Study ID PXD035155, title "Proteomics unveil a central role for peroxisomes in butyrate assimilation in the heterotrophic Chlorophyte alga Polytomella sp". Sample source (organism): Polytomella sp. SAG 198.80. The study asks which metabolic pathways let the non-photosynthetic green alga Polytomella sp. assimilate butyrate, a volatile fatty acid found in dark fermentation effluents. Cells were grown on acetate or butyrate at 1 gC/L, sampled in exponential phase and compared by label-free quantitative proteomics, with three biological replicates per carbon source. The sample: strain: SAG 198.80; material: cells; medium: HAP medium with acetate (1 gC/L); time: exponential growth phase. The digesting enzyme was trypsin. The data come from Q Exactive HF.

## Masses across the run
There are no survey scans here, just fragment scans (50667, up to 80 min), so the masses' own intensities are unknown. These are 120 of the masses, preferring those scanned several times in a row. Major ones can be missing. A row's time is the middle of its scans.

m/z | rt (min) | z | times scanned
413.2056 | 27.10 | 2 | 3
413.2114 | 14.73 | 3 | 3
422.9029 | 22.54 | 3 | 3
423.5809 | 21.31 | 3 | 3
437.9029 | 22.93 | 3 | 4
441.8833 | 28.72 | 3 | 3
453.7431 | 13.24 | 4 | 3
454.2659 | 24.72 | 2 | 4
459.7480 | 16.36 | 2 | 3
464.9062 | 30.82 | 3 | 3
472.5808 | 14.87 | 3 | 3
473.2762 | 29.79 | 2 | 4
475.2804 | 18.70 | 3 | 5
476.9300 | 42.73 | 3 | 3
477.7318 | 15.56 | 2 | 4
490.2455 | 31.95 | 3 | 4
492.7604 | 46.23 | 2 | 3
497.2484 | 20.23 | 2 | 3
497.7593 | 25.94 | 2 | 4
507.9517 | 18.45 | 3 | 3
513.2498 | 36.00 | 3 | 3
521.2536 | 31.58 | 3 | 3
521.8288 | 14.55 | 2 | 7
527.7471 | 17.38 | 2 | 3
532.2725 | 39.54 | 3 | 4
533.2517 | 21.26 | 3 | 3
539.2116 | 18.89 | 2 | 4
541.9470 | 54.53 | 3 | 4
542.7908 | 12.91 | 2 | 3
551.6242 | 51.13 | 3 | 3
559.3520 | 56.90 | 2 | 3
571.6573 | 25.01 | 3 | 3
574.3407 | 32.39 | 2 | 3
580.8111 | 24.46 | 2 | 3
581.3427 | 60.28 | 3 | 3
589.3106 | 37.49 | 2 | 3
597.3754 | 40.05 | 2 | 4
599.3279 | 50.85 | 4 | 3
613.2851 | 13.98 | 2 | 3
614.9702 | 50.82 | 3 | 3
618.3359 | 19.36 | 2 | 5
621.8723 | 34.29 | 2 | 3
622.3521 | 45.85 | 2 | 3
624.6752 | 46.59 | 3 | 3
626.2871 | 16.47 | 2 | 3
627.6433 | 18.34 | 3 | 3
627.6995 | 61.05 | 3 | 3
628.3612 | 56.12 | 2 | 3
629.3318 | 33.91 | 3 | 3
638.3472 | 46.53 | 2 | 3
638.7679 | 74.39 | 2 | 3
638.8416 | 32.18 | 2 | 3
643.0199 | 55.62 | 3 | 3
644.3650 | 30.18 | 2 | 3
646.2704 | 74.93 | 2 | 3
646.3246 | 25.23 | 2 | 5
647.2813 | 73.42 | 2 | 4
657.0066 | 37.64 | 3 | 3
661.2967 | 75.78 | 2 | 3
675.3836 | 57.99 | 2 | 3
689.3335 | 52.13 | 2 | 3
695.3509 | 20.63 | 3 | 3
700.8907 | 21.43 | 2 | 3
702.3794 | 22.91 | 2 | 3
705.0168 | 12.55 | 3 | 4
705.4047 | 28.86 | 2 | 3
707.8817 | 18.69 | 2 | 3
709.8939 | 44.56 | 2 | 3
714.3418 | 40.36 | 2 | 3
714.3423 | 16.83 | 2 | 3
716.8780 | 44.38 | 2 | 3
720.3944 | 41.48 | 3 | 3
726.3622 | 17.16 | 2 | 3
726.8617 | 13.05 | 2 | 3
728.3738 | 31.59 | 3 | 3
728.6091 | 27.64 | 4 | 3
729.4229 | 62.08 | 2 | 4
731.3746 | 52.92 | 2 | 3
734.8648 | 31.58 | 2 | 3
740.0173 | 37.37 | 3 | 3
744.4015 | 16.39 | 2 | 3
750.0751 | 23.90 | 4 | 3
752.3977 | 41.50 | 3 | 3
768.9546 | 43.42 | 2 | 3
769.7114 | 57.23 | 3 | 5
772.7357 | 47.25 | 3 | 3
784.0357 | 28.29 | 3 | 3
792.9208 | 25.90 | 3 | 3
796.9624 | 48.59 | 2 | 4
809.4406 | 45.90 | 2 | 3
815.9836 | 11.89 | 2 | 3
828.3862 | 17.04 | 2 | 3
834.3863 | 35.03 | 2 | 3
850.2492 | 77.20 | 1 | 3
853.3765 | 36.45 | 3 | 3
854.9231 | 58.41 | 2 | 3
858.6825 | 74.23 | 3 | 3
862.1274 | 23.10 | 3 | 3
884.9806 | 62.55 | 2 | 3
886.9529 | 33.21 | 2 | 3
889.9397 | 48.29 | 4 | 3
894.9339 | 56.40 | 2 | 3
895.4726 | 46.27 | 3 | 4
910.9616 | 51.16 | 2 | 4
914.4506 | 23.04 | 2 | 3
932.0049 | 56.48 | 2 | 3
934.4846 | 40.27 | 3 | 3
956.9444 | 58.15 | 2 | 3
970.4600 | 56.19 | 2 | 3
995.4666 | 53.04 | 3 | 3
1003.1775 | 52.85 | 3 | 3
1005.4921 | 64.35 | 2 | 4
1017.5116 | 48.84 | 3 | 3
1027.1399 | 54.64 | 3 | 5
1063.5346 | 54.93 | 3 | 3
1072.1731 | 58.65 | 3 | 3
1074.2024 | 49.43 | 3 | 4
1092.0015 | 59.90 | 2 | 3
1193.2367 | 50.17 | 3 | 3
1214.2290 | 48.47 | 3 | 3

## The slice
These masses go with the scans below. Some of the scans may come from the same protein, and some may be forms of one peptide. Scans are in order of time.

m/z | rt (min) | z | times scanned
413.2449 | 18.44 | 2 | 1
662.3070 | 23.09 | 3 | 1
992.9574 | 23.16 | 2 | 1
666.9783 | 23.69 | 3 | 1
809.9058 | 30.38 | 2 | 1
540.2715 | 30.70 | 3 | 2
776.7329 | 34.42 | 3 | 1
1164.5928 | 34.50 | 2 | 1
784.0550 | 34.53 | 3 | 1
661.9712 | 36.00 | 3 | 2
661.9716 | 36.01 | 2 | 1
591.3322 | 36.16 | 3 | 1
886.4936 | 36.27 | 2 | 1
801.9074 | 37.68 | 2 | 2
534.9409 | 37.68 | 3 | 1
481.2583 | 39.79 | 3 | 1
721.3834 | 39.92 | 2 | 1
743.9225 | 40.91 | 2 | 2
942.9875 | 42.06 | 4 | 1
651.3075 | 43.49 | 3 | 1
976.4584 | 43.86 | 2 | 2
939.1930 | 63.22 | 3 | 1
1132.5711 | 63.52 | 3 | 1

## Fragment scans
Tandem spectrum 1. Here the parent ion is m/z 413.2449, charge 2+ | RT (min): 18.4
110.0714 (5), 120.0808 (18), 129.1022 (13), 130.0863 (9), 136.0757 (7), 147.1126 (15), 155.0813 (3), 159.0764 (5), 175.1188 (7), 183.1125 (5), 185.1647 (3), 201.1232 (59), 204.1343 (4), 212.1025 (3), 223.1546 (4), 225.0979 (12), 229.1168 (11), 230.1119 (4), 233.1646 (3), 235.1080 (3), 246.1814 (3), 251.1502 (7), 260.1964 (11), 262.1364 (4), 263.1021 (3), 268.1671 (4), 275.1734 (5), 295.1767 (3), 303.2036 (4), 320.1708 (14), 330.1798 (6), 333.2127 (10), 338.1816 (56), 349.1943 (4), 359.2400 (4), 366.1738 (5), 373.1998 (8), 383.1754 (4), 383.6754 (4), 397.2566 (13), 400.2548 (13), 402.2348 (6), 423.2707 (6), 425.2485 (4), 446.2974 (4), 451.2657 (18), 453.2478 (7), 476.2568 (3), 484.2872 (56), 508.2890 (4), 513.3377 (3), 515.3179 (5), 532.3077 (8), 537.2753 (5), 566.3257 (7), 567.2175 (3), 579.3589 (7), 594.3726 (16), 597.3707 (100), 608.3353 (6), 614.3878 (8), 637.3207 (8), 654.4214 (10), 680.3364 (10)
Peaks accounted for: immonium H = 110.0714; y1-H2O = 129.1022; y1-NH3 = 130.0863; y1 = 147.1126; a2 = 201.1232; int. HI-CO = 223.1546; int. SH = 225.0979; b2 = 229.1168; int. HI = 251.1502; y2 = 260.1964; int. LSH-H2O = 320.1708; int. LSH = 338.1816; y3 = 397.2566; int. LLSH = 451.2657; y4 = 484.2872; y5-H2O = 579.3589; y5 = 597.3707
Candidate: DLLSHIK 0.85; else anything else 0.15
From: Alpha-glucan water dikinase-like N-terminal Ig-like domain-containing protein (PPAR00522_LOCUS14156, A0A7S0V7M8, Polytomella parva)

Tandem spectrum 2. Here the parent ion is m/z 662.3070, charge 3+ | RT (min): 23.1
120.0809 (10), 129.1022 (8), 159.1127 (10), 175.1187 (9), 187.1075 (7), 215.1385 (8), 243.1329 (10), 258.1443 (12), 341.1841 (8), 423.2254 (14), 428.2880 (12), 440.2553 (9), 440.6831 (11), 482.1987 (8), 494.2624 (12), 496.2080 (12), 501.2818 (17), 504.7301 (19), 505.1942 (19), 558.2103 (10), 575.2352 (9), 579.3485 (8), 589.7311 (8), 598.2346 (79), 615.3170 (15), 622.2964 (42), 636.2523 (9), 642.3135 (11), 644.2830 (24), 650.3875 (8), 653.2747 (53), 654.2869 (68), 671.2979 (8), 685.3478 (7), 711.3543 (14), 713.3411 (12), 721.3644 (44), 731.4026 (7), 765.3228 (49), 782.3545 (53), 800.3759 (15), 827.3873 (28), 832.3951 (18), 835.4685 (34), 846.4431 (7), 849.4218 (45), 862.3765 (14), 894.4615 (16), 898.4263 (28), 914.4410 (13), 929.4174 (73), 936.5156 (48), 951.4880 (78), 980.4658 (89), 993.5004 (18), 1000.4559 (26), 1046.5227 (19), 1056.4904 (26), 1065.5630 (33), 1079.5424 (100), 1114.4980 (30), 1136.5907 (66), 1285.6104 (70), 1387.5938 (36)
Peaks accounted for: immonium F = 120.0809; y1-H2O = 129.1022; y2-H2O = 258.1443; int. PDK = 341.1841; y3 = 423.2254; y4 = 494.2624; int. PDKVSD = 642.3135; y5 = 654.2869; b7 = 685.3478; y6-NH3 = 765.3228; y6 = 782.3545; b8 = 800.3759; y7 = 929.4174; y8 = 1000.4559; b12 = 1056.4904; y10 = 1114.4980; y13 = 1387.5938
Candidate: ASPDKVSDAGGAFQC(+57.02)AFEK 0.99
From: Alpha-glucan water dikinase-like N-terminal Ig-like domain-containing protein (PPAR00522_LOCUS14156, A0A7S0V7M8, Polytomella parva)

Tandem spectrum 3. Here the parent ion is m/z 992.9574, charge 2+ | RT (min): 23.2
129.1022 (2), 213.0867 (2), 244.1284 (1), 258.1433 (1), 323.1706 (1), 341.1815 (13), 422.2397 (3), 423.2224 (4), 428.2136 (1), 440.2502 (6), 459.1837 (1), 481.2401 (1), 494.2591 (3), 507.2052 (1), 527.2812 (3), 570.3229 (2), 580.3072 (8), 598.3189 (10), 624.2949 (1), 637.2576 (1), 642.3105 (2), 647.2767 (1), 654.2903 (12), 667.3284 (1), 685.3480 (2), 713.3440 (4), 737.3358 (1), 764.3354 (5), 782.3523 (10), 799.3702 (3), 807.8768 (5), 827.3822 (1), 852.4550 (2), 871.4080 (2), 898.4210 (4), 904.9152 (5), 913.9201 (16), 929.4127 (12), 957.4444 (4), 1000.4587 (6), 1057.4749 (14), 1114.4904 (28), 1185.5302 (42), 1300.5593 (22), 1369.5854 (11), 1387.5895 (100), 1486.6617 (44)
Same neutral mass as scan 2, at another charge and at about the same time. Shared peaks include that scan's y3, y4, y5, y6, y7, y8, y10 and y13.
Peaks accounted for: y1-H2O = 129.1022; int. PD = 213.0867; int. DK = 244.1284; y2-H2O = 258.1433; int. PDK = 341.1815; y3 = 423.2224; int. SPDK = 428.2136; int. PDKV = 440.2502; b5-H2O = 481.2401; y4 = 494.2591; int. PDKVS = 527.2812; a6 = 570.3229; b6-H2O = 580.3072; b6 = 598.3189; y5-NH3 = 637.2576; int. PDKVSD = 642.3105; y5 = 654.2903; b7 = 685.3480; y6-H2O = 764.3354; y6 = 782.3523; y15-NH3(2+) = 799.3702; y15(2+) = 807.8768; b9 = 871.4080; y17-H2O(2+) = 904.9152; y17(2+) = 913.9201; y7 = 929.4127; y18(2+) = 957.4444; y8 = 1000.4587; y9 = 1057.4749; y10 = 1114.4904; y11 = 1185.5302; y12 = 1300.5593; y13-H2O = 1369.5854; y13 = 1387.5895; y14 = 1486.6617
Candidate: ASPDKVSDAGGAFQC(+57.02)AFEK 0.99
From: Alpha-glucan water dikinase-like N-terminal Ig-like domain-containing protein (PPAR00522_LOCUS14156, A0A7S0V7M8, Polytomella parva)

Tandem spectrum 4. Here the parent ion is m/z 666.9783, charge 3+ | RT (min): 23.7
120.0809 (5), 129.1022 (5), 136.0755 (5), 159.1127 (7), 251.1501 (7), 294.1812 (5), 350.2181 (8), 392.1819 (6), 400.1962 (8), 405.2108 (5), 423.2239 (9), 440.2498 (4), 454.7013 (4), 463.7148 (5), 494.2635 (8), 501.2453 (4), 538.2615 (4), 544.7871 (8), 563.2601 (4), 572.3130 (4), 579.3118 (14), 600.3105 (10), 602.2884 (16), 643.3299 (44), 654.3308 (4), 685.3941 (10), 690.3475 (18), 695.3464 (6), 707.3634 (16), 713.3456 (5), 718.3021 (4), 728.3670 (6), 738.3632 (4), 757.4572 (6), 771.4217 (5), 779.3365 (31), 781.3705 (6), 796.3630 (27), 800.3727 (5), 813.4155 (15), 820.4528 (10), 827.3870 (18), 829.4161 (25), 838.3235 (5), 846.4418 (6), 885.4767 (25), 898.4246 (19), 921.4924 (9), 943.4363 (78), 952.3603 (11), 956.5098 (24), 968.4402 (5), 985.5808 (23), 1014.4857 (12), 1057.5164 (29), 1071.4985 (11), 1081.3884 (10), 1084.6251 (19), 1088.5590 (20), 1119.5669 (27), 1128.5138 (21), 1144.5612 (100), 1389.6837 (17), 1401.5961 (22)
Relative to scan 3, the neutral mass is about 14.01 Da heavier. Recurring here: scan 3's y3 and y4. Moved by the same mass: that scan's y6 to 796.3630, y7 to 943.4363, y8 to 1014.4857, y9 to 1071.4985, y10 to 1128.5138.
Peaks accounted for: immonium F = 120.0809; y1-H2O = 129.1022; b8-NH3(2+) = 392.1819; y3-H2O = 405.2108; y3 = 423.2239; int. PDKV = 440.2498; y7-NH3(2+) = 463.7148; y4 = 494.2635; b13(2+) = 602.2884; y6-NH3 = 779.3365; y6 = 796.3630; b8 = 800.3727; y7 = 943.4363; b11-NH3 = 968.4402; y8 = 1014.4857; y9 = 1071.4985; y10 = 1128.5138; y13 = 1401.5961
Candidate: ASPDKVSDAGGAFQC(+71.04)AFEK 0.70; else anything else 0.30
From: Alpha-glucan water dikinase-like N-terminal Ig-like domain-containing protein (PPAR00522_LOCUS14156, A0A7S0V7M8, Polytomella parva), if the peptide is right

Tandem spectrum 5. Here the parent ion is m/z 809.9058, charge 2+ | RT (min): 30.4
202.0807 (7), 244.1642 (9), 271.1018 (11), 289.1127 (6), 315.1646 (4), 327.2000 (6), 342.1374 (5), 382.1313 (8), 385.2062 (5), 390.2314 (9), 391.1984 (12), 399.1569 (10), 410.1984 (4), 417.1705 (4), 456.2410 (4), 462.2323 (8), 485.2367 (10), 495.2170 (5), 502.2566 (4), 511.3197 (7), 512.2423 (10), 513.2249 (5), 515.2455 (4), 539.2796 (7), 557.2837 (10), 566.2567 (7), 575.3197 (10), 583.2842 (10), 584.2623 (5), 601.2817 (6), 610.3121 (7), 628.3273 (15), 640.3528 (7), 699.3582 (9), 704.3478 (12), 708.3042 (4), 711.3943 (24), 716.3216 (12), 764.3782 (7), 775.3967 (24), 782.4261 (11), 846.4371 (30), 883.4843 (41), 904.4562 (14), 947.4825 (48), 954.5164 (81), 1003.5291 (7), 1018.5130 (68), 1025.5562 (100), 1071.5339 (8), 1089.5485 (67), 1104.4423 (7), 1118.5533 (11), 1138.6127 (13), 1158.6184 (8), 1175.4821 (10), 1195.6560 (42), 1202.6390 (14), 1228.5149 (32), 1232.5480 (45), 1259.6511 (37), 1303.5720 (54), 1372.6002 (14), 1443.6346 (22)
Peaks accounted for: b2 = 202.0807; y2 = 244.1642; b3-H2O = 271.1018; b3 = 289.1127; int. AATA = 315.1646; y3-CH4SO = 327.2000; b4-H2O = 342.1374; int. AAEL = 385.2062; y3 = 391.1984; b5-H2O = 399.1569; b5 = 417.1705; y4 = 462.2323; y5-CH4SO = 511.3197; b6-H2O = 512.2423; b6-NH3 = 513.2249; y5 = 575.3197; b7-H2O = 583.2842; b7-NH3 = 584.2623; y7-CH4SO = 711.3943; y7 = 775.3967; y8 = 846.4371; y9-CH4SO = 883.4843; y9 = 947.4825; y10-CH4SO = 954.5164; y10 = 1018.5130; y11-CH4SO = 1025.5562; y11-H2O = 1071.5339; y11 = 1089.5485; y13-CH4SO = 1195.6560; y12 = 1202.6390; y13 = 1259.6511
Candidate: SNSAGLAATAAELAM(+15.99)PK 0.99
From: Alpha-glucan water dikinase-like N-terminal Ig-like domain-containing protein (PPAR00522_LOCUS14156, A0A7S0V7M8, Polytomella parva)

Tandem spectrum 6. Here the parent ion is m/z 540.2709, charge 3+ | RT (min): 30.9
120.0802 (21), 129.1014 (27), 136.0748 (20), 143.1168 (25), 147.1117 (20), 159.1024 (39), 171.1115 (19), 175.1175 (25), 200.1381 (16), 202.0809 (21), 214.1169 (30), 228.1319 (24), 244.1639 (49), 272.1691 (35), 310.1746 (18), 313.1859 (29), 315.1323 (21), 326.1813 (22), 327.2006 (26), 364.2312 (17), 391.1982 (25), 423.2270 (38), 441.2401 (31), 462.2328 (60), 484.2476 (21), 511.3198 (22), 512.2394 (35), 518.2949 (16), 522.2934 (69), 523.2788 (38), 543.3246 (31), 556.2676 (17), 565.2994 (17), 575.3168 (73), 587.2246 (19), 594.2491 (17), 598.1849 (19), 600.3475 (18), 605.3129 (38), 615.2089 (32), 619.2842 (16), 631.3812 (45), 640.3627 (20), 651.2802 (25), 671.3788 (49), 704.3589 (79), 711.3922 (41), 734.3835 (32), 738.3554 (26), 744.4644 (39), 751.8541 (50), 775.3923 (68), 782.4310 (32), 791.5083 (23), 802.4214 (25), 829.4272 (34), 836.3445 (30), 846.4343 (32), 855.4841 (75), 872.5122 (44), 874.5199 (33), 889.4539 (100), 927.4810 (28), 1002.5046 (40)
The same neutral mass as scan 5, at another charge and at about the same time. The peaks in common include that scan's b2, y2, y3, y4, y5, y7 and y8.
Peaks accounted for: y1-H2O = 129.1014; y1 = 147.1117; b2 = 202.0809; y2 = 244.1639; int. AGLA = 313.1859; y3-CH4SO = 327.2006; y3 = 391.1982; y4 = 462.2328; y5-CH4SO = 511.3198; b6-H2O = 512.2394; y5 = 575.3168; y6-CH4SO = 640.3627; y6 = 704.3589; y7 = 775.3923; y8-CH4SO = 782.4310; y8 = 846.4343
Candidate: SNSAGLAATAAELAM(+15.99)PK 0.99
From: Alpha-glucan water dikinase-like N-terminal Ig-like domain-containing protein (PPAR00522_LOCUS14156, A0A7S0V7M8, Polytomella parva)

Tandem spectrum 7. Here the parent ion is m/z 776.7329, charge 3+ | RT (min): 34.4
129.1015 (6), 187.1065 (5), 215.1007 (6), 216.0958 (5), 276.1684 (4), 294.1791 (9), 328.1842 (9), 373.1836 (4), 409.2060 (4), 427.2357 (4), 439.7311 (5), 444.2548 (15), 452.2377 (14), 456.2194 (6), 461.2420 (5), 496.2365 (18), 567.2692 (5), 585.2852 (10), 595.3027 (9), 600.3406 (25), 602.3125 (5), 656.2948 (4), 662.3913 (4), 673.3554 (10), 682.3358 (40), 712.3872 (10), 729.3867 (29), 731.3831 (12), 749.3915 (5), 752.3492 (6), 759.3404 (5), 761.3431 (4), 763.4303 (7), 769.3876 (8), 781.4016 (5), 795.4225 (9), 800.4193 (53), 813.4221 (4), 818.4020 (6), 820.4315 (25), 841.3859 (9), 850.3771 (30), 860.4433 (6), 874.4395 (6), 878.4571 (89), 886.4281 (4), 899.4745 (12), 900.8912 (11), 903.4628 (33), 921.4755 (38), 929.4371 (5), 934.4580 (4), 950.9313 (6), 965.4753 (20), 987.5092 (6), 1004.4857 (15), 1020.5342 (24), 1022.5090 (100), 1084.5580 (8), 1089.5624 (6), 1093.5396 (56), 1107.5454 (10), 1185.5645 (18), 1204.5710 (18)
Peaks accounted for: y1-H2O = 129.1015; int. VS = 187.1065; int. SQ = 216.0958; y2-H2O = 276.1684; y2 = 294.1791; b6-H2O(2+) = 328.1842; int. PQF = 373.1836; y3 = 409.2060; y8(2+) = 439.7311; b8-H2O(2+) = 452.2377; b8(2+) = 461.2420; y4 = 496.2365; int. PVSVSD = 585.2852; y5 = 595.3027; b6 = 673.3554; y6 = 682.3358; y7 = 781.4016; b7 = 820.4315; y8-H2O = 860.4433; y8 = 878.4571; b8-H2O = 903.4628; b8 = 921.4755; y9 = 965.4753; y10-H2O = 1004.4857; b9 = 1020.5342; y10 = 1022.5090; b10-H2O = 1089.5624; y11 = 1093.5396; y12-NH3 = 1204.5710
Candidate: ATFKPQFTVSQAGSPVSVSDFK 0.99
From: Alpha-glucan water dikinase-like N-terminal Ig-like domain-containing protein (PPAR00522_LOCUS14156, A0A7S0V7M8, Polytomella parva)

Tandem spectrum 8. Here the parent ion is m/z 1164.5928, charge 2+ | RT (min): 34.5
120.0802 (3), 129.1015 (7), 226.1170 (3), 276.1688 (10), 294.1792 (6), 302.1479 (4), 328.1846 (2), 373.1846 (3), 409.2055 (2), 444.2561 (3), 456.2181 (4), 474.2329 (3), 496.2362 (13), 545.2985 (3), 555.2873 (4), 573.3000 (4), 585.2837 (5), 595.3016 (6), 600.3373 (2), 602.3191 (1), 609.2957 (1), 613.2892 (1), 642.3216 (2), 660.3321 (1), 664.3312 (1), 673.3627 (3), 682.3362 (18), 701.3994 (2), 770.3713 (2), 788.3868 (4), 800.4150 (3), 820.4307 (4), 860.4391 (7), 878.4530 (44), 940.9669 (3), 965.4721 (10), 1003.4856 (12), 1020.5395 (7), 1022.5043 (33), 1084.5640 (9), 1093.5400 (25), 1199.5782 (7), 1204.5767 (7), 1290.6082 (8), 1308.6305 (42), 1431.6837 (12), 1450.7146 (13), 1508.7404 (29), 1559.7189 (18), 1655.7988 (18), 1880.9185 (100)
Same neutral mass as scan 7, at another charge and at about the same time. Shared peaks include scan 7's y3, y4, y5, y6, y8, y9, y10 and y11.
Peaks accounted for: immonium F = 120.0802; y1-H2O = 129.1015; int. PQ = 226.1170; y2-H2O = 276.1688; y2 = 294.1792; b3-H2O = 302.1479; int. PQF = 373.1846; y3 = 409.2055; int. PQFT = 474.2329; y4 = 496.2362; b5 = 545.2985; int. PQFTV = 573.3000; int. PVSVSD = 585.2837; y5 = 595.3016; int. PQFTVS = 660.3321; y6-H2O = 664.3312; b6 = 673.3627; y6 = 682.3362; b7 = 820.4307; y8-H2O = 860.4391; y8 = 878.4530; y18(2+) = 940.9669; y9 = 965.4721; b9 = 1020.5395; y10 = 1022.5043; y11 = 1093.5400; y12-NH3 = 1204.5767; y13-H2O = 1290.6082; y13 = 1308.6305; b14 = 1450.7146; y15 = 1508.7404; y16 = 1655.7988; y18 = 1880.9185
Candidate: ATFKPQFTVSQAGSPVSVSDFK 0.99
From: Alpha-glucan water dikinase-like N-terminal Ig-like domain-containing protein (PPAR00522_LOCUS14156, A0A7S0V7M8, Polytomella parva)

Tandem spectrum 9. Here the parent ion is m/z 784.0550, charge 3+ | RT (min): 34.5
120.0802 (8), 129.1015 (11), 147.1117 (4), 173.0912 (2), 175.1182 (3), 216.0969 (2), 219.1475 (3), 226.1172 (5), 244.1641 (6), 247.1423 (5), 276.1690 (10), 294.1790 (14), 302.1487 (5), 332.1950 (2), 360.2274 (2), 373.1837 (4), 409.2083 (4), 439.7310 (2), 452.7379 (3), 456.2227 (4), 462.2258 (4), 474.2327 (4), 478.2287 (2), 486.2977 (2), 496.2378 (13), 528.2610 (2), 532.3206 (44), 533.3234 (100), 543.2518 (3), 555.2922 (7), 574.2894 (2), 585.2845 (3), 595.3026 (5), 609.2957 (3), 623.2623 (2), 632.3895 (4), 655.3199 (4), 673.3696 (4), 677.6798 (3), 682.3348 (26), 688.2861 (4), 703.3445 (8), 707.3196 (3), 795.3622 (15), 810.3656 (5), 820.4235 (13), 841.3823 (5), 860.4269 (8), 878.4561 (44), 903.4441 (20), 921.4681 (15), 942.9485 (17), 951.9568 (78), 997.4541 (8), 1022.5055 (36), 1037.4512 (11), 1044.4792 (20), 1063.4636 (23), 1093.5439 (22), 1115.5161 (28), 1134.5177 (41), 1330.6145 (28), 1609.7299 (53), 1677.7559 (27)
Peaks accounted for: nothing assigned
Candidate: unidentified

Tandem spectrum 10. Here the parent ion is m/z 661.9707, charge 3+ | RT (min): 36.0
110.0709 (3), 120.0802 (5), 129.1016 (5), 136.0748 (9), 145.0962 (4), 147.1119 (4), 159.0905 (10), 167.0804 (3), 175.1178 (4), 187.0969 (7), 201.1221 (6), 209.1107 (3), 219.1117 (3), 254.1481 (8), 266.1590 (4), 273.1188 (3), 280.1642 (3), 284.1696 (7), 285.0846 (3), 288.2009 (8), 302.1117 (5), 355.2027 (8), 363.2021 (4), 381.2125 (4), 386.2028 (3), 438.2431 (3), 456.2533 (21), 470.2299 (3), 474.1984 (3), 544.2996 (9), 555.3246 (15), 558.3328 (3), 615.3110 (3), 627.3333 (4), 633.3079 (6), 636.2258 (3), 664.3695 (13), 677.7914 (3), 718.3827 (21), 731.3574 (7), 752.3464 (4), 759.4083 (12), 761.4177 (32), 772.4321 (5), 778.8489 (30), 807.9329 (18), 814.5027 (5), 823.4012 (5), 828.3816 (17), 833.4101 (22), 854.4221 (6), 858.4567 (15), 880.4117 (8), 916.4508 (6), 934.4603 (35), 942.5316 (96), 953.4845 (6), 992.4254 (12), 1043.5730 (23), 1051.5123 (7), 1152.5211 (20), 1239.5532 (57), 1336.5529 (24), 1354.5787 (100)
Peaks accounted for: immonium H = 110.0709; y1-H2O = 129.1016; immonium Y = 136.0748; a2 = 145.0962; y1 = 147.1119; immonium W = 159.0905; int. TV = 201.1221; b3-H2O = 254.1481; y2-H2O = 266.1590; y2 = 284.1696; int. WD = 302.1117; y3 = 355.2027; y4-H2O = 438.2431; y4 = 456.2533; int. TAWD = 474.1984; y5 = 555.3246; y11(2+) = 677.7914; y6 = 718.3827; y7 = 833.4101; y8-H2O = 916.4508; y8 = 934.4603; y9 = 1152.5211; y10 = 1239.5532; y11 = 1354.5787
Candidate: ATVTAWDSW(+31.99)TDYVTAHK 0.90
From: Alpha-glucan water dikinase-like N-terminal Ig-like domain-containing protein (PPAR00522_LOCUS14156, A0A7S0V7M8, Polytomella parva)

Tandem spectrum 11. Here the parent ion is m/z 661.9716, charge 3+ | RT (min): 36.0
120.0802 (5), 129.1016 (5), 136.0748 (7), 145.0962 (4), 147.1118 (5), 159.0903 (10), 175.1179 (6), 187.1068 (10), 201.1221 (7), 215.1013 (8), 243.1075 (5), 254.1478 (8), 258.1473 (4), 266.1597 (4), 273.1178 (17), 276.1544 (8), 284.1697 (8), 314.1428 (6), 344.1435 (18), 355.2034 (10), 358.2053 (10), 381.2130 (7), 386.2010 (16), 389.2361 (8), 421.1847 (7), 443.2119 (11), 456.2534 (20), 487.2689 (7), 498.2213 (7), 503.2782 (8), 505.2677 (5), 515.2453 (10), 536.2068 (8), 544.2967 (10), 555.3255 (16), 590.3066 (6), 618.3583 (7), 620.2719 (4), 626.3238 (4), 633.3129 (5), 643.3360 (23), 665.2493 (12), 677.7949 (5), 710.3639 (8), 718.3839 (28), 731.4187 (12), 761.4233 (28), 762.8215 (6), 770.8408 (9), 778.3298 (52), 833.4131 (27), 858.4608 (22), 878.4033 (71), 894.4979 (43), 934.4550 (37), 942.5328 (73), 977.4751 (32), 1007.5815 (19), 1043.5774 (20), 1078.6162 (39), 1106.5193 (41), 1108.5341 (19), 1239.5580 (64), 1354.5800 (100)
The same precursor as scan 10 and at about the same time. Shared peaks include that scan's y4, y5, y6, y7, y8, y10, y11 and y11(2+).
Peaks accounted for: y1-H2O = 129.1016; immonium Y = 136.0748; a2 = 145.0962; y1 = 147.1118; immonium W = 159.0903; b3-H2O = 254.1478; y2-H2O = 266.1597; y2 = 284.1697; y3 = 355.2034; y4 = 456.2534; y5 = 555.3255; y11(2+) = 677.7949; y6 = 718.3839; y12(2+) = 770.8408; y7 = 833.4131; y8 = 934.4550; y10 = 1239.5580; y11 = 1354.5800
Candidate: ATVTAWDSW(+31.99)TDYVTAHK 0.90
From: Alpha-glucan water dikinase-like N-terminal Ig-like domain-containing protein (PPAR00522_LOCUS14156, A0A7S0V7M8, Polytomella parva)

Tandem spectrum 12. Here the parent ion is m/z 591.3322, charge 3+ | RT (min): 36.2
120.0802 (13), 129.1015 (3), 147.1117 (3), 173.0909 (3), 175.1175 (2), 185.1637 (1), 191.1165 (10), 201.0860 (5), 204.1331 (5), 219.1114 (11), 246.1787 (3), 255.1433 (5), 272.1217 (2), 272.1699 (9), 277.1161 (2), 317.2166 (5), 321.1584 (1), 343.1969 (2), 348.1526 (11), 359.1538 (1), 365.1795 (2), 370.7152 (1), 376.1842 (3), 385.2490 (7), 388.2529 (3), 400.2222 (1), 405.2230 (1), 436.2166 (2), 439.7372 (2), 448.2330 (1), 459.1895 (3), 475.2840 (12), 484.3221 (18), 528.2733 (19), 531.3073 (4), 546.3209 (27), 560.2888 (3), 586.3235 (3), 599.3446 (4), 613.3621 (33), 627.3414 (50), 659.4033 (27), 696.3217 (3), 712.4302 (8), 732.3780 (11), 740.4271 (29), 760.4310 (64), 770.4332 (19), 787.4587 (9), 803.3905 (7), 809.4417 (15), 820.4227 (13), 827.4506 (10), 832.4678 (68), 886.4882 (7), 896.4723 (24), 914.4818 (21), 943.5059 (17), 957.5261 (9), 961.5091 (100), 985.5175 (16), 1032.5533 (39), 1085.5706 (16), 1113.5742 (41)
Peaks accounted for: y1-H2O = 129.1015; y1 = 147.1117; b3-H2O(2+) = 191.1165; y2 = 204.1331; y3 = 317.2166; int. LASA = 343.1969; b6(2+) = 370.7152; y4 = 388.2529; b7-H2O(2+) = 405.2230; y5 = 475.2840; b4 = 528.2733; y6 = 546.3209; a5 = 599.3446; b5 = 627.3414; y7 = 659.4033; a6 = 712.4302; b6 = 740.4271; y8-NH3 = 770.4332; y8 = 787.4587; b7-H2O = 809.4417; b7 = 827.4506; precursor(2+) = 886.4882; b8-H2O = 896.4723; b8 = 914.4818; a9 = 957.5261; b9 = 985.5175; y11 = 1032.5533; b10 = 1113.5742
Candidate: ERLEVLSSAQLASALGK 0.99
From: Alpha-glucan water dikinase-like N-terminal Ig-like domain-containing protein (PPAR00522_LOCUS14156, A0A7S0V7M8, Polytomella parva)

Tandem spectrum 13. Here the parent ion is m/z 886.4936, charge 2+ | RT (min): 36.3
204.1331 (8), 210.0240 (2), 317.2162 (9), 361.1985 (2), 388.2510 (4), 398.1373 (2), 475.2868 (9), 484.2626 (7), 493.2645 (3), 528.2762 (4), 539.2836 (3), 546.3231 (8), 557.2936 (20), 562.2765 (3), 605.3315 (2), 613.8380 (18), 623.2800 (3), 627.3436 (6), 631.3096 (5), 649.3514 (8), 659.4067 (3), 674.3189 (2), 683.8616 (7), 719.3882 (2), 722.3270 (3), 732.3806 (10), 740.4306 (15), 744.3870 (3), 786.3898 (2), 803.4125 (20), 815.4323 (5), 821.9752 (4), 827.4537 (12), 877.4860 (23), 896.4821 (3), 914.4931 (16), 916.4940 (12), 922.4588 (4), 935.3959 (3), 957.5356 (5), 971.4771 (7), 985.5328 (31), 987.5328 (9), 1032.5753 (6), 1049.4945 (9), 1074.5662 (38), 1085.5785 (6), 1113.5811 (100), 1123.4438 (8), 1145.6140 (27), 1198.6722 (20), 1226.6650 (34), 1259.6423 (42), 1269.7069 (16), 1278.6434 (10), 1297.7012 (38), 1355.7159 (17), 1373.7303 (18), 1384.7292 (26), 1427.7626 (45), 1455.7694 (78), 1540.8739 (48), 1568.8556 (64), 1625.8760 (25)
The same neutral mass as scan 12, in a different charge state and at about the same time. Shared peaks include that scan's b10, y2, y3, y4, y5, y6, y7 and y11.
Peaks accounted for: y2 = 204.1331; y3 = 317.2162; y4 = 388.2510; y5 = 475.2868; b9-H2O(2+) = 484.2626; b9(2+) = 493.2645; b4 = 528.2762; y6 = 546.3231; b10(2+) = 557.2936; b11-NH3(2+) = 605.3315; b11(2+) = 613.8380; b5 = 627.3436; b12(2+) = 649.3514; y7 = 659.4067; b13-H2O(2+) = 683.8616; b14-H2O(2+) = 719.3882; b6 = 740.4306; y16(2+) = 821.9752; b7 = 827.4537; precursor-H2O(2+) = 877.4860; b8-H2O = 896.4821; b8 = 914.4931; a9 = 957.5356; b9 = 985.5328; y11 = 1032.5753; b10 = 1113.5811; a11 = 1198.6722; b11 = 1226.6650; a12 = 1269.7069; b12 = 1297.7012; b13 = 1384.7292; b14 = 1455.7694; b15 = 1568.8556; b16 = 1625.8760
Candidate: ERLEVLSSAQLASALGK 0.98
From: Alpha-glucan water dikinase-like N-terminal Ig-like domain-containing protein (PPAR00522_LOCUS14156, A0A7S0V7M8, Polytomella parva)

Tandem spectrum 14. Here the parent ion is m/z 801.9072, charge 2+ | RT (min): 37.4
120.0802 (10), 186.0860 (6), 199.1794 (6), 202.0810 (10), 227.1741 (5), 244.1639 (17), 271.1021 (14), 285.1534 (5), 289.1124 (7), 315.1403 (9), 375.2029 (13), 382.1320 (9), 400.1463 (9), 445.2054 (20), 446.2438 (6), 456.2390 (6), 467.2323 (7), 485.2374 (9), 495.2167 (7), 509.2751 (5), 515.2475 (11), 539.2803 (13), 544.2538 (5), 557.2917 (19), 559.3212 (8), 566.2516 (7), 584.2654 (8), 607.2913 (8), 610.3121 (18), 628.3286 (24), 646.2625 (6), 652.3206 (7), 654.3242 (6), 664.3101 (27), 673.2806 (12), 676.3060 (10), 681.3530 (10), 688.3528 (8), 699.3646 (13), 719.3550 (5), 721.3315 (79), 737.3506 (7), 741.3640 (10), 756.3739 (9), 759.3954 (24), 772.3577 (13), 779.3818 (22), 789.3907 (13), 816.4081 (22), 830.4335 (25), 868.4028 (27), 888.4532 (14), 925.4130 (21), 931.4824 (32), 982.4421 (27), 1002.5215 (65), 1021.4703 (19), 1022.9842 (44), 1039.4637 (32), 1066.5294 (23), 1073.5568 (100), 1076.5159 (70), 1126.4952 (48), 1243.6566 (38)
Compared with scan 6, this peptide measures about 15.99 Da lighter. Shared peaks include scan 6's b2 and y2. Shifted by that mass: scan 6's y3 to 375.2029, y4 to 446.2438, y5 to 559.3212, y7 to 759.3954, y8 to 830.4335.
Peaks accounted for: b2 = 202.0810; y2 = 244.1639; b3-H2O = 271.1021; b3 = 289.1124; y3 = 375.2029; b5-NH3 = 400.1463; int. ELAM = 445.2054; y4 = 446.2438; y5 = 559.3212; b7-NH3 = 584.2654; b8-H2O = 654.3242; y7 = 759.3954; y8 = 830.4335; y9 = 931.4824; y10 = 1002.5215; y11 = 1073.5568; y13 = 1243.6566
Candidate: SNSAGLAATAAELAMPK 0.99
From: Alpha-glucan water dikinase-like N-terminal Ig-like domain-containing protein (PPAR00522_LOCUS14156, A0A7S0V7M8, Polytomella parva)
Apparently also in the isolation window: GGGFGGGSSFGGGSGFSGGGFGGGGFGGGR (3+), giving y7 = 607.2913; y8 = 664.3101; y9 = 721.3315; y10 = 868.4028; y12 = 982.4421; y13 = 1039.4637; y14 = 1126.4952

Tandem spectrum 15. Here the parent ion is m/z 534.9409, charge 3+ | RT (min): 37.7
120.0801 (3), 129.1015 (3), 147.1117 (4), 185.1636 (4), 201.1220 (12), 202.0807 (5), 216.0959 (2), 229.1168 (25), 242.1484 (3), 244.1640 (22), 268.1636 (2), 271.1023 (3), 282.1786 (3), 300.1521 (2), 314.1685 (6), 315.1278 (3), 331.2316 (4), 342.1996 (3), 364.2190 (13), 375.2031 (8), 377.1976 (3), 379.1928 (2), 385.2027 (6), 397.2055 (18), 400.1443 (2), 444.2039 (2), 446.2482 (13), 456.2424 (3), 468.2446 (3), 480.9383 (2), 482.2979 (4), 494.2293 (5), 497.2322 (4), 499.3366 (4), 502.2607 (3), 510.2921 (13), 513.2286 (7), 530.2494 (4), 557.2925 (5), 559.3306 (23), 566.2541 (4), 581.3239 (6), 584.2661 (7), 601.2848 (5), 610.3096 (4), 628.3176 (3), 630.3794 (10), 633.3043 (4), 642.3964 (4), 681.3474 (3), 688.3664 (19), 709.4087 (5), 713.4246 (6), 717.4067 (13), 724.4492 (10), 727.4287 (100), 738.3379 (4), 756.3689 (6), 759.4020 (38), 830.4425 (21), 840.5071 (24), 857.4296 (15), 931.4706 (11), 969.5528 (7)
Same neutral mass as scan 14, at another charge and at about the same time. Recurring here: that scan's b2, y2, y3, y7 and y8.
Peaks accounted for: y1-H2O = 129.1015; y1 = 147.1117; b2 = 202.0807; int. SAG = 216.0959; int. AGL = 242.1484; y2 = 244.1640; b3-H2O = 271.1023; int. AEL = 314.1685; y3 = 375.2031; int. AAEL = 385.2027; b5-NH3 = 400.1443; a6 = 502.2607; b6-NH3 = 513.2286; b6 = 530.2494; b7-NH3 = 584.2661; b7 = 601.2848; y6 = 688.3664; y7 = 759.4020; y8 = 830.4425
Candidate: SNSAGLAATAAELAMPK 0.99
From: Alpha-glucan water dikinase-like N-terminal Ig-like domain-containing protein (PPAR00522_LOCUS14156, A0A7S0V7M8, Polytomella parva)

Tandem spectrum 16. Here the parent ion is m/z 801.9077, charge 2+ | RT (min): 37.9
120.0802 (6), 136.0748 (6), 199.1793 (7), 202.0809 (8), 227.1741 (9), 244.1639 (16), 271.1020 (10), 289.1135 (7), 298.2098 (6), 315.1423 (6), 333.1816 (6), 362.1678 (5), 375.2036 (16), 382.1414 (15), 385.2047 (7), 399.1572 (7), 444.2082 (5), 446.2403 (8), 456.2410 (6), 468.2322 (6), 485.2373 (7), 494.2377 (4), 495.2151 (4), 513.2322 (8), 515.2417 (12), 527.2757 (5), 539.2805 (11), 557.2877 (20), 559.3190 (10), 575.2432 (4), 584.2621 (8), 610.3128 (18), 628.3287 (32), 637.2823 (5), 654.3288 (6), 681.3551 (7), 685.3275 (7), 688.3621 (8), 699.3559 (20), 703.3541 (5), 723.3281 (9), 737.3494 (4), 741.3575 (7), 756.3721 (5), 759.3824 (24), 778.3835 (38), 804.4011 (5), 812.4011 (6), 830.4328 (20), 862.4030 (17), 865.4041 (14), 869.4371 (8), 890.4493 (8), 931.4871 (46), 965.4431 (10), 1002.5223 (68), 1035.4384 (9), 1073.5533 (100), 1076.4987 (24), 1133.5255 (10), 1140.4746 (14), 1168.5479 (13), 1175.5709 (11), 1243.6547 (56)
The same neutral mass as scan 15, at another charge and at about the same time. Shared peaks include that scan's b2, y2, y3, y6 and y8.
Peaks accounted for: b2 = 202.0809; y2 = 244.1639; b3-H2O = 271.1020; b3 = 289.1135; y3 = 375.2036; int. AAEL = 385.2047; b5-H2O = 399.1572; y4 = 446.2403; b6-NH3 = 513.2322; y5 = 559.3190; b7-NH3 = 584.2621; b8-H2O = 654.3288; y6 = 688.3621; y8 = 830.4328; y9 = 931.4871; y10 = 1002.5223; y11 = 1073.5533; y13 = 1243.6547
Candidate: SNSAGLAATAAELAMPK 0.99
From: Alpha-glucan water dikinase-like N-terminal Ig-like domain-containing protein (PPAR00522_LOCUS14156, A0A7S0V7M8, Polytomella parva)

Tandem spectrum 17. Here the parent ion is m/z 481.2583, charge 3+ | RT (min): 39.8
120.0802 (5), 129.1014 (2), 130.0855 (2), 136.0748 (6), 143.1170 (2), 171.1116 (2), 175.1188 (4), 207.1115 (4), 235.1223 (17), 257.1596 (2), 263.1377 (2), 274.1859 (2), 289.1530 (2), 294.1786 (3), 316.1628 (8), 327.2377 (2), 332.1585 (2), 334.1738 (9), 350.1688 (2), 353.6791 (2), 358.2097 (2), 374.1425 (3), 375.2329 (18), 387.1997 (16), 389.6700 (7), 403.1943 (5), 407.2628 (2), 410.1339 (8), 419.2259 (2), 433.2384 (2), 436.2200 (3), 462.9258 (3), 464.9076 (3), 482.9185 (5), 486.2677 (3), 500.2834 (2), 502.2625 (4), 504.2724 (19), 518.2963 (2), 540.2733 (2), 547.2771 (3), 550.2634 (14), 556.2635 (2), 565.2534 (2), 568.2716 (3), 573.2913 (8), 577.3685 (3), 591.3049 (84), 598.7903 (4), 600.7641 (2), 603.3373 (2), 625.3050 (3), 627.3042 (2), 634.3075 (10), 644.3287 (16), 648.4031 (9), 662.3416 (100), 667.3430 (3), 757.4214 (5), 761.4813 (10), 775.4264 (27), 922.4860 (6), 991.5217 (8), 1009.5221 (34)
Peaks accounted for: immonium F = 120.0802; immonium Y = 136.0748; a2 = 143.1170; b2 = 171.1116; y1 = 175.1188; y2-NH3 = 257.1596; int. YV = 263.1377; y2 = 274.1859; b3-H2O = 316.1628; int. YVS-H2O = 332.1585; b3 = 334.1738; int. YVS = 350.1688; y3-NH3 = 358.2097; y3 = 375.2329; int. SFLA = 419.2259; b4 = 433.2384; y4-H2O = 486.2677; b5-H2O = 502.2625; y4 = 504.2724; y5-H2O = 573.2913; y5 = 591.3049; y6-H2O = 644.3287; y6 = 662.3416; b6 = 667.3430; y7-H2O = 757.4214; y7 = 775.4264; y8 = 922.4860; y9-H2O = 991.5217; y9 = 1009.5221
Candidate: VAYVSFLASETVR 0.99
From: Alpha-glucan water dikinase-like N-terminal Ig-like domain-containing protein (PPAR00522_LOCUS14156, A0A7S0V7M8, Polytomella parva)

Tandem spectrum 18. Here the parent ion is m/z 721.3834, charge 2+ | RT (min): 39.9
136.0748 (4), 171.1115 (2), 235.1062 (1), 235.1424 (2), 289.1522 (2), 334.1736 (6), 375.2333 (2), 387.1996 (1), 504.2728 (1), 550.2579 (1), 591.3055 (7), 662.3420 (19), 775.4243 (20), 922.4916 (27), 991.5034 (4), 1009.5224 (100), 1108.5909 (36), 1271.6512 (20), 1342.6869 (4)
The same neutral mass as scan 17, at another charge and at about the same time. Shared peaks include scan 17's b3, y3, y4, y5, y6, y7, y8 and y9.
Peaks accounted for: immonium Y = 136.0748; b2 = 171.1115; int. AY = 235.1062; b3 = 334.1736; y3 = 375.2333; y4 = 504.2728; y5 = 591.3055; y6 = 662.3420; y7 = 775.4243; y8 = 922.4916; y9-H2O = 991.5034; y9 = 1009.5224; y10 = 1108.5909; y11 = 1271.6512; y12 = 1342.6869
Candidate: VAYVSFLASETVR 0.99
From: Alpha-glucan water dikinase-like N-terminal Ig-like domain-containing protein (PPAR00522_LOCUS14156, A0A7S0V7M8, Polytomella parva)

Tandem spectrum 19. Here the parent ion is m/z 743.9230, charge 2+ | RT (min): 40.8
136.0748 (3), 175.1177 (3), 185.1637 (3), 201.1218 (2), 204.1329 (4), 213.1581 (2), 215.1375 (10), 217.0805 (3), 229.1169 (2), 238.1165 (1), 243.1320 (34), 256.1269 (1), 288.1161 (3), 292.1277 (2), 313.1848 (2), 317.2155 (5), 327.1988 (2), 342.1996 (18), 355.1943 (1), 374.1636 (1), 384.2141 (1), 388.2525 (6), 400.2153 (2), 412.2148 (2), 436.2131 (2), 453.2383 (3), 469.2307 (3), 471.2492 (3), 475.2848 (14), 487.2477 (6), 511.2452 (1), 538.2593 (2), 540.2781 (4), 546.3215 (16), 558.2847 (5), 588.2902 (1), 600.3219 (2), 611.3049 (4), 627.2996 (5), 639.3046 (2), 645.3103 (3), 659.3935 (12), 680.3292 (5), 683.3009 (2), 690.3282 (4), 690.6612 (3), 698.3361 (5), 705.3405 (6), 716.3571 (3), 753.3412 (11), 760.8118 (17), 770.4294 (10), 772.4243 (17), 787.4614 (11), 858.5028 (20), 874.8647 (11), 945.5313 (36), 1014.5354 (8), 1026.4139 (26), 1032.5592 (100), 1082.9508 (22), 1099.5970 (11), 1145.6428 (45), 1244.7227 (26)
Compared with scan 13, the neutral mass is about 285.14 Da lighter. Recurring here: that scan's y2, y3, y4, y5, y6 and y11. Shifted by that mass: scan 13's b4 to 243.1320 (b2 here), b5 to 342.1996 (b3 here), b13 to 1099.5970 (b11 here).
Peaks accounted for: int. VL-CO = 185.1637; int. LS = 201.1218; y2 = 204.1329; int. VL = 213.1581; a2 = 215.1375; int. EV = 229.1169; b2 = 243.1320; int. AQL = 313.1848; y3 = 317.2155; b3 = 342.1996; int. SSAQ = 374.1636; y4 = 388.2525; int. SAQL = 400.2153; y5 = 475.2848; y6 = 546.3215; y8-NH3 = 770.4294; y8 = 787.4614; y9 = 858.5028; y10 = 945.5313; y11 = 1032.5592; b11 = 1099.5970; y12 = 1145.6428; y13 = 1244.7227
Candidate: LEVLSSAQLASALGK 0.99
From: Alpha-glucan water dikinase-like N-terminal Ig-like domain-containing protein (PPAR00522_LOCUS14156, A0A7S0V7M8, Polytomella parva)

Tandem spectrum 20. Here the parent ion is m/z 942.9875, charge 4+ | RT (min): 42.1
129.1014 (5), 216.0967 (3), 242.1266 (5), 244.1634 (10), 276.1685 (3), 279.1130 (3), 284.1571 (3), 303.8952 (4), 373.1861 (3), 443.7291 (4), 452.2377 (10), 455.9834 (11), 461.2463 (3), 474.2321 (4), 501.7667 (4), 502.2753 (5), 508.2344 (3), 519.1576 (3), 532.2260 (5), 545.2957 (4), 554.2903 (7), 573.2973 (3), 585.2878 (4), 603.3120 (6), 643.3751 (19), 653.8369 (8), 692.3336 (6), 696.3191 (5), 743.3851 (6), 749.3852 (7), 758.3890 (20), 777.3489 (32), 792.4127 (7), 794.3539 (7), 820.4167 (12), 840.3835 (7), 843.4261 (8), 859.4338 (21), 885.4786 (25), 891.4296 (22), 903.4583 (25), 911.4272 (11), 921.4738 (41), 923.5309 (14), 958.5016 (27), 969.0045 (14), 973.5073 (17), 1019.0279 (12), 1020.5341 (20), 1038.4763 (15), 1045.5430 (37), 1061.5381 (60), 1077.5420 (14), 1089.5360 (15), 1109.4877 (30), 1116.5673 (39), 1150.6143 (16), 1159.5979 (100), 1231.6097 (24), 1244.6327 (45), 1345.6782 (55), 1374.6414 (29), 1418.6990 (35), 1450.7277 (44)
Peaks accounted for: y1-H2O = 129.1014; int. SQ = 216.0967; y2 = 244.1634; int. FK = 276.1685; int. SPV = 284.1571; int. PQF = 373.1861; b8-H2O(2+) = 452.2377; b8(2+) = 461.2463; int. PQFT = 474.2321; b9-H2O(2+) = 501.7667; b9-NH3(2+) = 502.2753; b10-H2O(2+) = 545.2957; b10(2+) = 554.2903; int. PQFTV = 573.2973; y6 = 643.3751; b12(2+) = 653.8369; y7 = 758.3890; b7 = 820.4167; b8-H2O = 903.4583; b8 = 921.4738; y9 = 958.5016; b9 = 1020.5341; y10 = 1045.5430; y20(2+) = 1061.5381; y11 = 1116.5673; y22-H2O(2+) = 1150.6143; y22(2+) = 1159.5979; y24(2+) = 1231.6097; y12 = 1244.6327; y13 = 1345.6782; b14 = 1450.7277
Candidate: ATFKPQFTVSQAGSPVSVSDFKLTQASSIDTANLPK at M+1 0.90
From: Alpha-glucan water dikinase-like N-terminal Ig-like domain-containing protein (PPAR00522_LOCUS14156, A0A7S0V7M8, Polytomella parva)

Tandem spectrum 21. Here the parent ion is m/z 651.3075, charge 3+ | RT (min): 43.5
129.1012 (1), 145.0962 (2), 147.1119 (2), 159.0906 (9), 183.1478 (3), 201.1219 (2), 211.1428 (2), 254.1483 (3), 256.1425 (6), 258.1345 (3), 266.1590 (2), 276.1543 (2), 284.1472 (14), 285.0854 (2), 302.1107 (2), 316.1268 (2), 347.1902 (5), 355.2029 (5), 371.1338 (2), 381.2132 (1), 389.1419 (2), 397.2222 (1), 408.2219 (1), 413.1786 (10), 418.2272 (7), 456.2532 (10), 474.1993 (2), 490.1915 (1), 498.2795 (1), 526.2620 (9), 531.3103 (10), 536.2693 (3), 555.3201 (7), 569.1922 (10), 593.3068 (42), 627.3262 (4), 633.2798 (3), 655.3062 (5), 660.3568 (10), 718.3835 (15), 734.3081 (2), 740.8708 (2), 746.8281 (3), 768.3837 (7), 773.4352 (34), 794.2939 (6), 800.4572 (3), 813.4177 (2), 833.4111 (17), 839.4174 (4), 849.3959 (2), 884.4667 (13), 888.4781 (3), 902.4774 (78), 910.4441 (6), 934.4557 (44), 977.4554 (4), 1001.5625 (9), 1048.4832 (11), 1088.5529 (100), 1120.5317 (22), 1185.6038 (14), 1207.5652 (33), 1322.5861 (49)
Relative to scan 10, this peptide measures about 31.99 Da lighter. Shared peaks include scan 10's y1, y3, y4, y5, y6, y7 and y8. Moved by the same mass: scan 10's y9 to 1120.5317, y10 to 1207.5652, y11 to 1322.5861.
Peaks accounted for: y1-H2O = 129.1012; a2 = 145.0962; y1 = 147.1119; immonium W = 159.0906; b3-H2O = 254.1483; y2-H2O = 266.1590; y3 = 355.2029; int. WDS-H2O = 371.1338; int. WDS = 389.1419; y4 = 456.2532; int. DSWT = 490.1915; y5 = 555.3201; y6 = 718.3835; y7 = 833.4111; y8 = 934.4557; y9 = 1120.5317; y10 = 1207.5652; y11 = 1322.5861
Candidate: ATVTAWDSWTDYVTAHK 0.99
From: Alpha-glucan water dikinase-like N-terminal Ig-like domain-containing protein (PPAR00522_LOCUS14156, A0A7S0V7M8, Polytomella parva)
Apparently also in the isolation window: LPWELELAAEK (2+), giving b2 = 211.1428; y2 = 276.1543; y3 = 347.1902; b3 = 397.2222; y4 = 418.2272; b4 = 526.2620; y5 = 531.3103; b6 = 768.3837; y7 = 773.4352; y8 = 902.4774; y9 = 1088.5529; y10 = 1185.6038

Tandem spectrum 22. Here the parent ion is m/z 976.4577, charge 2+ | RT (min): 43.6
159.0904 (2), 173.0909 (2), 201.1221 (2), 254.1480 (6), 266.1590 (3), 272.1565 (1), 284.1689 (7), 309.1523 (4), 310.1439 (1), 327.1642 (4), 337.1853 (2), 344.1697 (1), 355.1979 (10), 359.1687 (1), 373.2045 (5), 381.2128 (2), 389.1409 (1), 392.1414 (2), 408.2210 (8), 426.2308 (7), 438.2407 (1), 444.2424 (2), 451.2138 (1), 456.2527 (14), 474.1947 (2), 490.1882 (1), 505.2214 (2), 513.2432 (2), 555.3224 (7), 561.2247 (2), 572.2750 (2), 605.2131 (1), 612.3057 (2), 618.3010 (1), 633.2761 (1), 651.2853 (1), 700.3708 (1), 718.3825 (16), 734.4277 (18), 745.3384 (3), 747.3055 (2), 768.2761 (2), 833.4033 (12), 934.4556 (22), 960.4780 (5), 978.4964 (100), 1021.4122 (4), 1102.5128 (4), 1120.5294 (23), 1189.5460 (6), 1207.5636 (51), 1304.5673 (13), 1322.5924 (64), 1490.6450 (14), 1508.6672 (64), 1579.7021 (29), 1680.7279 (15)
The same neutral mass as scan 21, at another charge and at about the same time. Shared peaks include scan 21's y4, y5, y6, y7, y8, y9, y10 and y11.
Peaks accounted for: immonium W = 159.0904; b2 = 173.0909; int. TV = 201.1221; b3-H2O = 254.1480; y2-H2O = 266.1590; b3 = 272.1565; y2 = 284.1689; b4-H2O = 355.1979; int. TAW = 359.1687; b4 = 373.2045; int. WDS = 389.1409; b5-H2O = 426.2308; y4-H2O = 438.2407; b5 = 444.2424; y4 = 456.2527; int. TAWD = 474.1947; int. DSWT = 490.1882; y5 = 555.3224; b6-H2O = 612.3057; y6-H2O = 700.3708; y6 = 718.3825; b7 = 745.3384; y7 = 833.4033; y8 = 934.4556; y9-H2O = 1102.5128; y9 = 1120.5294; y10-H2O = 1189.5460; y10 = 1207.5636; y11-H2O = 1304.5673; y11 = 1322.5924; y12-H2O = 1490.6450; y12 = 1508.6672; y13 = 1579.7021
Candidate: ATVTAWDSWTDYVTAHK 0.99
From: Alpha-glucan water dikinase-like N-terminal Ig-like domain-containing protein (PPAR00522_LOCUS14156, A0A7S0V7M8, Polytomella parva)

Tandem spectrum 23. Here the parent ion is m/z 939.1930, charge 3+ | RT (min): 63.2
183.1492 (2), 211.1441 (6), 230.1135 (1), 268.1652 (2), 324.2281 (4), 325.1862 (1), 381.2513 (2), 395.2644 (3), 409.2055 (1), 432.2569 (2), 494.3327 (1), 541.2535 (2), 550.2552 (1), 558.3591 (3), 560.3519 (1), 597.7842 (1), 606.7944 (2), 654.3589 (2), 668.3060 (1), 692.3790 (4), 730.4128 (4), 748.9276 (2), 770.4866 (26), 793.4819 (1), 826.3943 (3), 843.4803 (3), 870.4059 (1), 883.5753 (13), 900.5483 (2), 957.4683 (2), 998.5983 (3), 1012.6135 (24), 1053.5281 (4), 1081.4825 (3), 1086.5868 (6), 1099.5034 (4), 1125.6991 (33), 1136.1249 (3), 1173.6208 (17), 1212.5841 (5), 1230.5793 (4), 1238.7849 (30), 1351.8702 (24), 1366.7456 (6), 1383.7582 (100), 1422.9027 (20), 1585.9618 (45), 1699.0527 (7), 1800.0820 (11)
Peaks accounted for: int. LP-CO = 183.1492; int. LP = 211.1441; b2 = 230.1135; int. LPL = 324.2281; b3-H2O = 325.1862; y4 = 432.2569; y5 = 560.3519; y7 = 770.4866; y14(2+) = 793.4819; b9-H2O = 870.4059; y8 = 883.5753; y16(2+) = 900.5483; y9 = 1012.6135; b11-H2O = 1099.5034; y10 = 1125.6991; y21(2+) = 1136.1249; b12-H2O = 1212.5841; b12 = 1230.5793; y11 = 1238.7849; y12 = 1351.8702; y13 = 1422.9027; y14 = 1585.9618; y15 = 1699.0527; y16 = 1800.0820
Candidate: QTLTTGDGNQTIYALLLELPLKGSLR 0.99
From: Alpha-glucan water dikinase-like N-terminal Ig-like domain-containing protein (PPAR00522_LOCUS14156, A0A7S0V7M8, Polytomella parva)

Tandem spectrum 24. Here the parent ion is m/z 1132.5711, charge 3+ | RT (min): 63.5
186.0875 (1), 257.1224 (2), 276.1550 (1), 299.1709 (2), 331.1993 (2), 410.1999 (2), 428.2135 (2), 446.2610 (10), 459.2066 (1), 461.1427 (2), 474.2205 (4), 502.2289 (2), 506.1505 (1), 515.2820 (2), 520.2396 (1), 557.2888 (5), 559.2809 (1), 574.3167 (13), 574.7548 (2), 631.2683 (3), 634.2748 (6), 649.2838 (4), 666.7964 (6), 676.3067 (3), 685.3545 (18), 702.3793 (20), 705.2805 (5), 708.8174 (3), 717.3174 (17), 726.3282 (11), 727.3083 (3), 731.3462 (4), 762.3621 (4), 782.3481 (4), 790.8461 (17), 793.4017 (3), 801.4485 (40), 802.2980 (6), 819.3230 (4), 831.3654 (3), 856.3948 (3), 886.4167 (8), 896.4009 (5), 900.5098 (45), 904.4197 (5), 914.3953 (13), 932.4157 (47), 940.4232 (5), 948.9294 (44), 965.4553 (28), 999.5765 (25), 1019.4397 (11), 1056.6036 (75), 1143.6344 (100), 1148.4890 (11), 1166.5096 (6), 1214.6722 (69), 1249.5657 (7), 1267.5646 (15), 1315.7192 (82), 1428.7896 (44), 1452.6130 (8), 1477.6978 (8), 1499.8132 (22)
Peaks accounted for: int. AN = 186.0875; int. QQ = 257.1224; y2 = 276.1550; int. ANI = 299.1709; int. EINA = 428.2135; y4 = 446.2610; int. DC(+57.02)AN = 461.1427; b5 = 474.2205; y5-NH3 = 557.2888; y5 = 574.3167; y6-NH3 = 685.3545; y6 = 702.3793; b7 = 705.2805; y7 = 801.4485; b8-NH3 = 802.2980; b8 = 819.3230; y8 = 900.5098; a9 = 904.4197; b9-H2O = 914.3953; b9 = 932.4157; y9 = 999.5765; b10 = 1019.4397; y10 = 1056.6036; y11 = 1143.6344; b11-H2O = 1148.4890; b11 = 1166.5096; y12 = 1214.6722; b12-H2O = 1249.5657; b12 = 1267.5646; y13 = 1315.7192; y14 = 1428.7896; b14-NH3 = 1452.6130; y15 = 1499.8132
Candidate: TSGLDC(+57.02)ANISFTTTEINAALTASGVVVQQGLEK 0.99
From: Alpha-glucan water dikinase-like N-terminal Ig-like domain-containing protein (PPAR00522_LOCUS14156, A0A7S0V7M8, Polytomella parva)

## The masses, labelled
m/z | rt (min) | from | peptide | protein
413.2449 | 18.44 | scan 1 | DLLSHIK | Alpha-glucan water dikinase-like N-terminal Ig-like domain-containing protein (A0A7S0V7M8)
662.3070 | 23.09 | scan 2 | ASPDKVSDAGGAFQC(+57.02)AFEK | Alpha-glucan water dikinase-like N-terminal Ig-like domain-containing protein (A0A7S0V7M8)
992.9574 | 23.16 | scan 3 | ASPDKVSDAGGAFQC(+57.02)AFEK | Alpha-glucan water dikinase-like N-terminal Ig-like domain-containing protein (A0A7S0V7M8)
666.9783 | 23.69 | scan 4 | ASPDKVSDAGGAFQC(+71.04)AFEK (uncertain) | Alpha-glucan water dikinase-like N-terminal Ig-like domain-containing protein (A0A7S0V7M8), if the peptide is right
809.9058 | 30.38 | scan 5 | SNSAGLAATAAELAM(+15.99)PK | Alpha-glucan water dikinase-like N-terminal Ig-like domain-containing protein (A0A7S0V7M8)
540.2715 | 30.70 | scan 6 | SNSAGLAATAAELAM(+15.99)PK | Alpha-glucan water dikinase-like N-terminal Ig-like domain-containing protein (A0A7S0V7M8)
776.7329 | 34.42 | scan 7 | ATFKPQFTVSQAGSPVSVSDFK | Alpha-glucan water dikinase-like N-terminal Ig-like domain-containing protein (A0A7S0V7M8)
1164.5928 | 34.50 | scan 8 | ATFKPQFTVSQAGSPVSVSDFK | Alpha-glucan water dikinase-like N-terminal Ig-like domain-containing protein (A0A7S0V7M8)
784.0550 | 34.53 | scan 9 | not assigned | -
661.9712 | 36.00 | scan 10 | ATVTAWDSW(+31.99)TDYVTAHK | Alpha-glucan water dikinase-like N-terminal Ig-like domain-containing protein (A0A7S0V7M8)
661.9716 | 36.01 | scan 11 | ATVTAWDSW(+31.99)TDYVTAHK | Alpha-glucan water dikinase-like N-terminal Ig-like domain-containing protein (A0A7S0V7M8)
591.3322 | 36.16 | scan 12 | ERLEVLSSAQLASALGK | Alpha-glucan water dikinase-like N-terminal Ig-like domain-containing protein (A0A7S0V7M8)
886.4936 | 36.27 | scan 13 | ERLEVLSSAQLASALGK | Alpha-glucan water dikinase-like N-terminal Ig-like domain-containing protein (A0A7S0V7M8)
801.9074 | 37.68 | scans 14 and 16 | SNSAGLAATAAELAMPK | Alpha-glucan water dikinase-like N-terminal Ig-like domain-containing protein (A0A7S0V7M8)
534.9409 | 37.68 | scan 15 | SNSAGLAATAAELAMPK | Alpha-glucan water dikinase-like N-terminal Ig-like domain-containing protein (A0A7S0V7M8)
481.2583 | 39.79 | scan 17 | VAYVSFLASETVR | Alpha-glucan water dikinase-like N-terminal Ig-like domain-containing protein (A0A7S0V7M8)
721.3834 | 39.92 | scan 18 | VAYVSFLASETVR | Alpha-glucan water dikinase-like N-terminal Ig-like domain-containing protein (A0A7S0V7M8)
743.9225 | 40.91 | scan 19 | LEVLSSAQLASALGK | Alpha-glucan water dikinase-like N-terminal Ig-like domain-containing protein (A0A7S0V7M8)
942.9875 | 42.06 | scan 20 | ATFKPQFTVSQAGSPVSVSDFKLTQASSIDTANLPK at M+1 | Alpha-glucan water dikinase-like N-terminal Ig-like domain-containing protein (A0A7S0V7M8)
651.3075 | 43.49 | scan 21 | ATVTAWDSWTDYVTAHK | Alpha-glucan water dikinase-like N-terminal Ig-like domain-containing protein (A0A7S0V7M8)
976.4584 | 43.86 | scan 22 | ATVTAWDSWTDYVTAHK | Alpha-glucan water dikinase-like N-terminal Ig-like domain-containing protein (A0A7S0V7M8)
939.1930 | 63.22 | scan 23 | QTLTTGDGNQTIYALLLELPLKGSLR | Alpha-glucan water dikinase-like N-terminal Ig-like domain-containing protein (A0A7S0V7M8)
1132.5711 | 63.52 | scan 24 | TSGLDC(+57.02)ANISFTTTEINAALTASGVVVQQGLEK | Alpha-glucan water dikinase-like N-terminal Ig-like domain-containing protein (A0A7S0V7M8)

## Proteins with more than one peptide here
- Scans 1, 2, 3, 5, 6, 7, 8, 10, 11, 12, 13, 14, 15, 16, 17, 18, 19, 20, 21, 22, 23 and 24: 11 peptides of Alpha-glucan water dikinase-like N-terminal Ig-like domain-containing protein (PPAR00522_LOCUS14156, A0A7S0V7M8, Polytomella parva). These scans cover residues 34-74, 78-113, 117-179 and 212-256 of its 296 residues. Scan 4 may belong here too.